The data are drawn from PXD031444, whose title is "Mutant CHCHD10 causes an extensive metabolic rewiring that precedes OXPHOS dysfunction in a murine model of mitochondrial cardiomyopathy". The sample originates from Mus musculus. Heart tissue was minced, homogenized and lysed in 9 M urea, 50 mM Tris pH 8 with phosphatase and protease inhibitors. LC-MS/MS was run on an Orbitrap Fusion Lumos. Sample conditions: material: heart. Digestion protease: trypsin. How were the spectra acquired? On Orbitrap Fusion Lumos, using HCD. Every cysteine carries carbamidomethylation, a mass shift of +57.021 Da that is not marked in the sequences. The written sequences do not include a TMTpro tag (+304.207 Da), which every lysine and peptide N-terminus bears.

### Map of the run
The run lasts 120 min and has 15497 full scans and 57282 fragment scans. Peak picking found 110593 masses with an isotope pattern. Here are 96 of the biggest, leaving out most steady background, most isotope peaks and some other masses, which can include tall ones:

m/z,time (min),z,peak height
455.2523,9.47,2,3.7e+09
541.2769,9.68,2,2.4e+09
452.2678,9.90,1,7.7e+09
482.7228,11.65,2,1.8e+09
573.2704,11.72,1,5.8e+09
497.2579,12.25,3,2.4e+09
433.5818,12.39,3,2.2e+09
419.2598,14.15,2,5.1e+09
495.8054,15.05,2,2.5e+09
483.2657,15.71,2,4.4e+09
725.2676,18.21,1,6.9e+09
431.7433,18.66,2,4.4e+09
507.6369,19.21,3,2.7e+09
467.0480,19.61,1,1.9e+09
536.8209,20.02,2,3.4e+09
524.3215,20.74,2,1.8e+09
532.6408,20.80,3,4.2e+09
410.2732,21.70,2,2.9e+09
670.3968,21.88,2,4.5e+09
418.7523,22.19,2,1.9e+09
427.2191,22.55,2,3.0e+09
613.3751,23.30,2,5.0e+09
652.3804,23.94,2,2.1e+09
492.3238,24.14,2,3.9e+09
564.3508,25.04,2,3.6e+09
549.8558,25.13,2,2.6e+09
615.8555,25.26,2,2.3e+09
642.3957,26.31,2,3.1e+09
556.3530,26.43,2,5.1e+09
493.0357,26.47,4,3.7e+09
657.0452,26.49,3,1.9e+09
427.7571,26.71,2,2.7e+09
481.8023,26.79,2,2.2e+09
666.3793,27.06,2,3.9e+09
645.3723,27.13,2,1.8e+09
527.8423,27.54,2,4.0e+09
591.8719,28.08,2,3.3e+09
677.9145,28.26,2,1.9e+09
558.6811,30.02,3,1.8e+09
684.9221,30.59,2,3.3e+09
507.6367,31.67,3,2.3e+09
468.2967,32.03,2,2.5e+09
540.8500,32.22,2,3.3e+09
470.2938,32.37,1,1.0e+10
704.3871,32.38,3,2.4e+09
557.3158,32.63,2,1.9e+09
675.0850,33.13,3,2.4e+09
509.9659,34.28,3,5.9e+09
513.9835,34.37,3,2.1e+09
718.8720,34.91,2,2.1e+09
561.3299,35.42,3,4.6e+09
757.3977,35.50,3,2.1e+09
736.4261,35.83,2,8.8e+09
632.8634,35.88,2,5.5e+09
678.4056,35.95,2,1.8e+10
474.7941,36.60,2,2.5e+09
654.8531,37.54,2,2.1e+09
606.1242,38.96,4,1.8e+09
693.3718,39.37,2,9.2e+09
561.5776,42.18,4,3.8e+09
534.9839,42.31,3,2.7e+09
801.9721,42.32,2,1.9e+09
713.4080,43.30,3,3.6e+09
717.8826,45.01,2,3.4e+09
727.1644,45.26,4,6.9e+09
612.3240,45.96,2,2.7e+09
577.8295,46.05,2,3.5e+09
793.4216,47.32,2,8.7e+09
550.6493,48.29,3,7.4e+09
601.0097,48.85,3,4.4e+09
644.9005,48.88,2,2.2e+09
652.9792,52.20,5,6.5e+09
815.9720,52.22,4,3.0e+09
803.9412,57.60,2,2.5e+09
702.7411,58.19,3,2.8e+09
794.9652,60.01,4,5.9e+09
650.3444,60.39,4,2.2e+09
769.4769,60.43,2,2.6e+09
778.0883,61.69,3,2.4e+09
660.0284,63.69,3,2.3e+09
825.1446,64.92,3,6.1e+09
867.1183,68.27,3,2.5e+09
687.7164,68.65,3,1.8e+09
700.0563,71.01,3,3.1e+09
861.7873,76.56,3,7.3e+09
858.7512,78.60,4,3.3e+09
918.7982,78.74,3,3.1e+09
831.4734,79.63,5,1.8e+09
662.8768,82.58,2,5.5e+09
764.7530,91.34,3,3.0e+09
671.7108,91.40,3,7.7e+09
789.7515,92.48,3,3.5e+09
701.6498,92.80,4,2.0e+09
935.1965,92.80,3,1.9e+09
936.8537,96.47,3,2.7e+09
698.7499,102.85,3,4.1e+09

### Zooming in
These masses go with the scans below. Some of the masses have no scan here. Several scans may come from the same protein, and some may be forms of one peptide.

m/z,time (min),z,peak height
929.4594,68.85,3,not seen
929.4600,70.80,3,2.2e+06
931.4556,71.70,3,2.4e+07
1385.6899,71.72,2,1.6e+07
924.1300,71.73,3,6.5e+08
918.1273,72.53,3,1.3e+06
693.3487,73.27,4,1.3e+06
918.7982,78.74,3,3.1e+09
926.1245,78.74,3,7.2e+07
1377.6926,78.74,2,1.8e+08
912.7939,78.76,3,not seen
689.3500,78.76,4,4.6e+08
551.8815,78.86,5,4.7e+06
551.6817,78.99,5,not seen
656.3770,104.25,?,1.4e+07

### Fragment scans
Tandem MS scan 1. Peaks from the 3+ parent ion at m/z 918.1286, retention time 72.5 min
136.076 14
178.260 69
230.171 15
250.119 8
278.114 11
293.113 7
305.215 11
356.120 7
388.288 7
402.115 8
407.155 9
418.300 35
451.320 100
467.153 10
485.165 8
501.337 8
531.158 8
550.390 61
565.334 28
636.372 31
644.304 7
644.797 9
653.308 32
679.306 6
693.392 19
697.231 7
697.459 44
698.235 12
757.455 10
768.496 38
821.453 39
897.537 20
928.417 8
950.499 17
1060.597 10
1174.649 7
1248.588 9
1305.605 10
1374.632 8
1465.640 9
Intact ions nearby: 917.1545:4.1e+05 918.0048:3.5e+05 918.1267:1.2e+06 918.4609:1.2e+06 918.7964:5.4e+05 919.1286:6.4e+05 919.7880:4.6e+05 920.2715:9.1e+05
Rank 1: LM(ox)AGQED(-h2o)SNGCINYEAFVK (low, 55%); else LM(ox)AGQEDS(-h2o)NGCINYEAFVK (very low, 30%)
Peak assignments (top candidate): y1 (451.320), y2 (550.390), y3 (697.459), y4 (768.496), y5 (897.537), y6 (1060.597), y7 (1174.649), b1 (418.300), b2 (565.334), b3 (636.372), b4 (693.392), b5 (821.453), b6 (950.499), b9 (1248.588), b10 (1305.605), b11 (1465.640), b2-CH4SO (501.337), b5-CH4SO (757.455), int. NY-CO (250.119), int. NY (278.114), int. YE (293.113), int. D(-h2o)SNG (356.120), int. NYE (407.155), imm(Y) (136.076), whole tag (305.215)

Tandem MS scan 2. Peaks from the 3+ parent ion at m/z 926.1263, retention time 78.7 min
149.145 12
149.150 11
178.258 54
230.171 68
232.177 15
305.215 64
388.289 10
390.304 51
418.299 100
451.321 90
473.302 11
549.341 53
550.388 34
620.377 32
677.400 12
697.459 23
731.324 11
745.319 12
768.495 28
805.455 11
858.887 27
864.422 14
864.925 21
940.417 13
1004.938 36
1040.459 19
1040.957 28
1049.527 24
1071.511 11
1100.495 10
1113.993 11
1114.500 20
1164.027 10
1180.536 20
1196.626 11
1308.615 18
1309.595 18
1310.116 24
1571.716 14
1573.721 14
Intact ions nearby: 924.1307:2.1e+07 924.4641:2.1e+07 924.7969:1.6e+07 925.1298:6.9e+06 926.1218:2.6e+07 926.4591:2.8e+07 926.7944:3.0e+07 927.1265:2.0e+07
Rank 1: no peptide assigned

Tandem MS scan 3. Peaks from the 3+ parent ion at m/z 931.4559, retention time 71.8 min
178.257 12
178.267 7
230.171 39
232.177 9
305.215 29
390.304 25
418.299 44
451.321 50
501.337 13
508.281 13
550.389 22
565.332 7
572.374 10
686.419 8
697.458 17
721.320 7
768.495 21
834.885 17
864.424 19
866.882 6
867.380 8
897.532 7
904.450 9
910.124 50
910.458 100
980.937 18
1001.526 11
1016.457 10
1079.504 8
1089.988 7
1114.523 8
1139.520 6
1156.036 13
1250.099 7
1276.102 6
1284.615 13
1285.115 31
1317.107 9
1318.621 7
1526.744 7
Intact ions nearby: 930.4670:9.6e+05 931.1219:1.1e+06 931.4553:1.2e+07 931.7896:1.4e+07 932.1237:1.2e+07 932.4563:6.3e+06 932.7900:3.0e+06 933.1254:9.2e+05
Rank 1: LM(ox)AGQEDSNGCINYEAFVK + a sodium ion in place of a proton (+21.982 Da) (site open) (low, 40%)
Peak assignments: y1 (451.321), y2 (550.389), y3 (697.458), y4 (768.495), y12++ (864.424), y17++ (1114.523), b1 (418.299), b2 (565.332), b2-CH4SO (501.337), b3-CH4SO (572.374), b7-CH4SO (1001.526), a1 (390.304), precursor-CH4SO+++ (910.124), whole tag (305.215), precursor-CH4SO+++ 13C (910.458)

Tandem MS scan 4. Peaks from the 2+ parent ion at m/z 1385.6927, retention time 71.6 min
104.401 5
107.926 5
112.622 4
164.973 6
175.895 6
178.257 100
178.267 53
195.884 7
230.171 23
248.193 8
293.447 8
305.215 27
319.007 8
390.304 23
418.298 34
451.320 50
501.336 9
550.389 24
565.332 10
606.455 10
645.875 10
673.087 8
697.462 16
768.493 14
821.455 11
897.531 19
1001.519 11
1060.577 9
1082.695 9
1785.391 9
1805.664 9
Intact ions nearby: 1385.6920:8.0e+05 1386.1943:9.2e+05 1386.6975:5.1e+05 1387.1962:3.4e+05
Rank 1: LM(ox)AGQEDSNGCINYEAFVK (fairly high, 90%)
Peak assignments: y1 (451.320), y2 (550.389), y3 (697.462), y4 (768.493), y5 (897.531), b1 (418.298), b2 (565.332), b5 (821.455), b2-CH4SO (501.336), b7-CH4SO (1001.519), a1 (390.304), whole tag (305.215)

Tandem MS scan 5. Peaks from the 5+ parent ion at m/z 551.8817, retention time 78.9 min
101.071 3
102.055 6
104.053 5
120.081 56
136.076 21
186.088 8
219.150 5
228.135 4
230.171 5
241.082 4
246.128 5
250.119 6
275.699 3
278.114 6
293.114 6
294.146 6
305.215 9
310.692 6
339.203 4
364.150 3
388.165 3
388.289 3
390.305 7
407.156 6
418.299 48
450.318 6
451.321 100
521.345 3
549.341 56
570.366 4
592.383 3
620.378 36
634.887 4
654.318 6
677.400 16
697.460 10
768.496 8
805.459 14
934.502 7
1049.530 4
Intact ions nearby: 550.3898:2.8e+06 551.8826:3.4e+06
Rank 1: LMAGQEDSNGCINYEAFVK selected as M+1 (fairly high, 95%)
Peak assignments: y1 (451.321), y2++ (275.699), y3 (697.460), y4 (768.496), b1 (418.299), b2 (549.341), b3 (620.378), b4 (677.400), b5 (805.459), b6 (934.502), b7 (1049.530), a1 (390.305), a2 (521.345), a3 (592.383), int. GQ (186.088), int. IN (228.135), int. NY-CO (250.119), int. NY (278.114), int. YE (293.114), int. YEA (364.150), int. CIN (388.165), int. NYE (407.156), imm(Q) (101.071), imm(E) (102.055), imm(M) (104.053), imm(F) (120.081), imm(Y) (136.076), whole tag (305.215)

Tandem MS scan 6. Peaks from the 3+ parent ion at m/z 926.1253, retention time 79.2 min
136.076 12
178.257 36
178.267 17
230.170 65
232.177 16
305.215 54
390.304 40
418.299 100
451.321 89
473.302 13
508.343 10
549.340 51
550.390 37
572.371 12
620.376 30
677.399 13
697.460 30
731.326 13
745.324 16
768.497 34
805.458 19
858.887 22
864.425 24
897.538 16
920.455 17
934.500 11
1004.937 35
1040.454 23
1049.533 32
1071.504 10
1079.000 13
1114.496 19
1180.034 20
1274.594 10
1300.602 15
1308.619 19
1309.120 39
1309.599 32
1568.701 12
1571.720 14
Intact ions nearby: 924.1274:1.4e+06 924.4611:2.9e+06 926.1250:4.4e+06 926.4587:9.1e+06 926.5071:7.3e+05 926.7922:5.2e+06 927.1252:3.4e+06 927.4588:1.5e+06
Relative to scan 4, this peptide measures about 5.98 Da heavier. The peaks in common include that scan's b1, y1, y2, y3, y4 and y5.
Rank 1: LMAGQEDSNGCINYEAFVK with a sodium ion in place of a proton (+21.982 Da); the site is not settled (fairly high, 90%)
Peak assignments: y1 (451.321), y2 (550.390), y3 (697.460), y4 (768.497), y5 (897.538), y16++ (1079.000), y18++ (1180.034), b1 (418.299), b2 (549.340), b3 (620.376), b4 (677.399), b5 (805.458), b6 (934.500), b7 (1071.504), a1 (390.304), precursor-NH3+++ (920.455), imm(Y) (136.076), whole tag (305.215)

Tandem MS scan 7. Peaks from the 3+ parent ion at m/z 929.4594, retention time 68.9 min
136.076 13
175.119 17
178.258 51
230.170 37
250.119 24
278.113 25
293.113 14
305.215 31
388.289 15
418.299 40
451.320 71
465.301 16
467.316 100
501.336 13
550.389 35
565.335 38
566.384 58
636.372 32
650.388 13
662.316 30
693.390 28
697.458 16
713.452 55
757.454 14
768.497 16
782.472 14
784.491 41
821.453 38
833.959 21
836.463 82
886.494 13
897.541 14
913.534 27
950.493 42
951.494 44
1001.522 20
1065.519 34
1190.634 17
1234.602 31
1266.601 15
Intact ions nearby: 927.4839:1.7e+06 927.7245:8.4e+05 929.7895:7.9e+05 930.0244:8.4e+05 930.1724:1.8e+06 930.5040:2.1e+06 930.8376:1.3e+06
Rank 1: LM(diox)AGQEDSNGCINYEAFVK (very low, 35%)
Peak assignments: y1 (451.320), y2 (550.389), y3 (697.458), y4 (768.497), y5 (897.541), b1 (418.299), imm(Y) (136.076), whole tag (305.215)

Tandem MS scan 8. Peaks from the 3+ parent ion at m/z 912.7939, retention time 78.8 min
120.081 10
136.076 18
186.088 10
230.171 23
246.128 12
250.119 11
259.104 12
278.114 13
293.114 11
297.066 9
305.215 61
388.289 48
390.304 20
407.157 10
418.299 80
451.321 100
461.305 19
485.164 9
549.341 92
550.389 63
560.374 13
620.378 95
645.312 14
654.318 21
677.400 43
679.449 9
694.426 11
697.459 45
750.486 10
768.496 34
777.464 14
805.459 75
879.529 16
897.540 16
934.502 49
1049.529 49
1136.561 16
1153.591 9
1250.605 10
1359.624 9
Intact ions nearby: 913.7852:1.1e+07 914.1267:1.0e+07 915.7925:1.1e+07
Rank 1: LMAGQEDSNGCINYE(-h2o)AFVK (low, 45%)
Peak assignments: y1 (451.321), y2 (550.389), y3 (697.459), y4 (768.496), y5 (879.529), b1 (418.299), b2 (549.341), b3 (620.378), b4 (677.400), b5 (805.459), b6 (934.502), b7 (1049.529), b8 (1136.561), b9 (1250.605), y3-H2O (679.449), y4-H2O (750.486), a1 (390.304), a5 (777.464), int. GQ (186.088), int. NY-CO (250.119), int. SNG (259.104), int. NY (278.114), imm(F) (120.081), imm(Y) (136.076), whole tag (305.215)

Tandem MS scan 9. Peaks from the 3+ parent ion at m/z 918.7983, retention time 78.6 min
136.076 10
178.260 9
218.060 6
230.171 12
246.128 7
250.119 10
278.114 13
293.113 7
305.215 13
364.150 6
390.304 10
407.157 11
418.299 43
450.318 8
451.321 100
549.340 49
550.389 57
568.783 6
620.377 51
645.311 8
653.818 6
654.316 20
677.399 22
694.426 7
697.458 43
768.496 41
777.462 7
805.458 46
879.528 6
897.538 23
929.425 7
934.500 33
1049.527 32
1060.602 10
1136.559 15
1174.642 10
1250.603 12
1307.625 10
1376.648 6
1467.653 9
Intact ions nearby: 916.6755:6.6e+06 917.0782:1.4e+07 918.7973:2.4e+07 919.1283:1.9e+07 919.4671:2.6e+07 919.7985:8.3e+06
Compared with scan 4, this peptide measures about 16.00 Da lighter. The peaks in common include that scan's b1, y1, y2, y3, y4 and y5. Moved by the same mass: scan 4's b2 to 549.340, b5 to 805.458.
Rank 1: LMAGQEDSNGCINYEAFVK (high, 99%)
Peak assignments: y1 (451.321), y2 (550.389), y3 (697.458), y4 (768.496), y5 (897.538), y6 (1060.602), y7 (1174.642), b1 (418.299), b2 (549.340), b3 (620.377), b4 (677.399), b5 (805.458), b6 (934.500), b7 (1049.527), b8 (1136.559), b9 (1250.603), b10 (1307.625), b11 (1467.653), y5-H2O (879.528), a1 (390.304), a5 (777.462), int. GC (218.060), int. NY-CO (250.119), int. NY (278.114), int. YE (293.113), int. YEA (364.150), int. NYE (407.157), imm(Y) (136.076), whole tag (305.215)

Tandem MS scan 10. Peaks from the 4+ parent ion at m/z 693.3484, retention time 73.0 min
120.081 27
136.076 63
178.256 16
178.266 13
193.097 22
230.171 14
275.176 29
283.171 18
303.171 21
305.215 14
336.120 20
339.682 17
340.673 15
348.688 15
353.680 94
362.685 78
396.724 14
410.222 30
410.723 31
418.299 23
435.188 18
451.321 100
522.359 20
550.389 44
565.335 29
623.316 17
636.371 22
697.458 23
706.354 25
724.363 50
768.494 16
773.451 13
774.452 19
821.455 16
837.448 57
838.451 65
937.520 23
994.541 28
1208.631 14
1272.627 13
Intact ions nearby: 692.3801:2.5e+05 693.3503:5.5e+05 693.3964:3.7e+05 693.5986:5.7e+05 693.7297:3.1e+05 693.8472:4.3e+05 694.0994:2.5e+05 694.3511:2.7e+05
Same neutral mass as scan 4, at another charge. The peaks in common include scan 4's b1, b2, b5, y1, y2, y3 and y4.
Rank 1: LM(ox)AGQEDSNGCINYEAFVK (fairly high, 90%)
Peak assignments: y1 (451.321), y2 (550.389), y3 (697.458), y4 (768.494), b1 (418.299), b2 (565.335), b3 (636.371), b5 (821.455), imm(F) (120.081), imm(Y) (136.076), whole tag (305.215)

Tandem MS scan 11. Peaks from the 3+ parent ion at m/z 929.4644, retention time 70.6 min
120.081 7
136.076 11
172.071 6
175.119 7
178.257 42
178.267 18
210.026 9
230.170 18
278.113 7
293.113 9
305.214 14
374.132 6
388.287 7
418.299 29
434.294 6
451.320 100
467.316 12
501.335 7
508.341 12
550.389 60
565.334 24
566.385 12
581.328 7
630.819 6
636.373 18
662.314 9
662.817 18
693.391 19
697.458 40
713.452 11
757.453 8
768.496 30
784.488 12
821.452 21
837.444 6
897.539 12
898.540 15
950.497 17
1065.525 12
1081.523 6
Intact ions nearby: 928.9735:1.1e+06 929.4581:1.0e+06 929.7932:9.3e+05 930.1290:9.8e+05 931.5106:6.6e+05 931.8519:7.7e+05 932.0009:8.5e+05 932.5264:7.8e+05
Against scan 9, this peptide measures about 32.00 Da heavier. The peaks in common include scan 9's b1, y1, y2, y3, y4 and y5. Moved by the same mass: that scan's b2 to 581.328, b5 to 837.444, b7 to 1081.523.
Rank 1: LM(diox)AGQEDSNGCINYEAFVK (fairly high, 90%)
Peak assignments: y1 (451.320), y2 (550.389), y3 (697.458), y4 (768.496), y5 (897.539), b1 (418.299), b2 (581.328), b5 (837.444), b7 (1081.523), y1-NH3 (434.294), int. NG (172.071), int. NY (278.113), int. YE (293.113), int. DSNG (374.132), imm(F) (120.081), imm(Y) (136.076), whole tag (305.214)

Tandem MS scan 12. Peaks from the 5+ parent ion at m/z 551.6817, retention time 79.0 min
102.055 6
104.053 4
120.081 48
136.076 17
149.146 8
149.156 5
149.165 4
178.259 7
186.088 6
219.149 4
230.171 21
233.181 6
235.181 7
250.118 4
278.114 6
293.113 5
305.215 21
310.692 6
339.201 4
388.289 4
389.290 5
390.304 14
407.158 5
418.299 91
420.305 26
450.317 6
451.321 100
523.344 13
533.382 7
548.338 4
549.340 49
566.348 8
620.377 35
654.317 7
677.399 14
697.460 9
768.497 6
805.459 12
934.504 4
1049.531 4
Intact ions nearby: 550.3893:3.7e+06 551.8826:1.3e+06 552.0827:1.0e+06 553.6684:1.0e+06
Same neutral mass as scan 9, at another charge and at about the same time. Recurring here: scan 9's b3, b4, b5, b6, b7, y1, y3 and y4.
Rank 1: LMAGQEDSNGCINYEAFVK (high, 99%)
Peak assignments: y1 (451.321), y3 (697.460), y4 (768.497), b1 (418.299), b2 (549.340), b3 (620.377), b4 (677.399), b5 (805.459), b6 (934.504), b7 (1049.531), a1 (390.304), int. GQ (186.088), int. NY-CO (250.118), int. NY (278.114), int. YE (293.113), int. NYE (407.158), imm(E) (102.055), imm(M) (104.053), imm(F) (120.081), imm(Y) (136.076), whole tag (305.215)

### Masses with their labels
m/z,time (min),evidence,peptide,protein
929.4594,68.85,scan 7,LM(diox)AGQEDSNGCINYEAFVK (only a guess),"Myl3, if the peptide is right"
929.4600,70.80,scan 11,LM(diox)AGQEDSNGCINYEAFVK,Myl3
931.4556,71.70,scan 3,"LM(ox)AGQEDSNGCINYEAFVK plus a sodium ion in place of a proton (+21.982 Da), site not determined (only a guess)","Myl3, if the peptide is right"
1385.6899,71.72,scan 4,LM(ox)AGQEDSNGCINYEAFVK,Myl3
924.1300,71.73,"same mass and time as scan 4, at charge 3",LM(ox)AGQEDSNGCINYEAFVK,Myl3
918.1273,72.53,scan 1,LM(ox)AGQED(-h2o)SNGCINYEAFVK (site uncertain),Myl3
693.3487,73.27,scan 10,LM(ox)AGQEDSNGCINYEAFVK,Myl3
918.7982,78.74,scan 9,LMAGQEDSNGCINYEAFVK,Myl3
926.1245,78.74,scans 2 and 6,"LMAGQEDSNGCINYEAFVK plus a sodium ion in place of a proton (+21.982 Da), site not determined",Myl3
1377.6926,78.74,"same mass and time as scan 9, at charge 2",LMAGQEDSNGCINYEAFVK,Myl3
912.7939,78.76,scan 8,LMAGQEDSNGCINYE(-h2o)AFVK (only a guess),"Myl3, if the peptide is right"
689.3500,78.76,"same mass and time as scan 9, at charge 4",LMAGQEDSNGCINYEAFVK,Myl3
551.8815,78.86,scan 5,LMAGQEDSNGCINYEAFVK selected as M+1,Myl3
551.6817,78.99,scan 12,LMAGQEDSNGCINYEAFVK,Myl3
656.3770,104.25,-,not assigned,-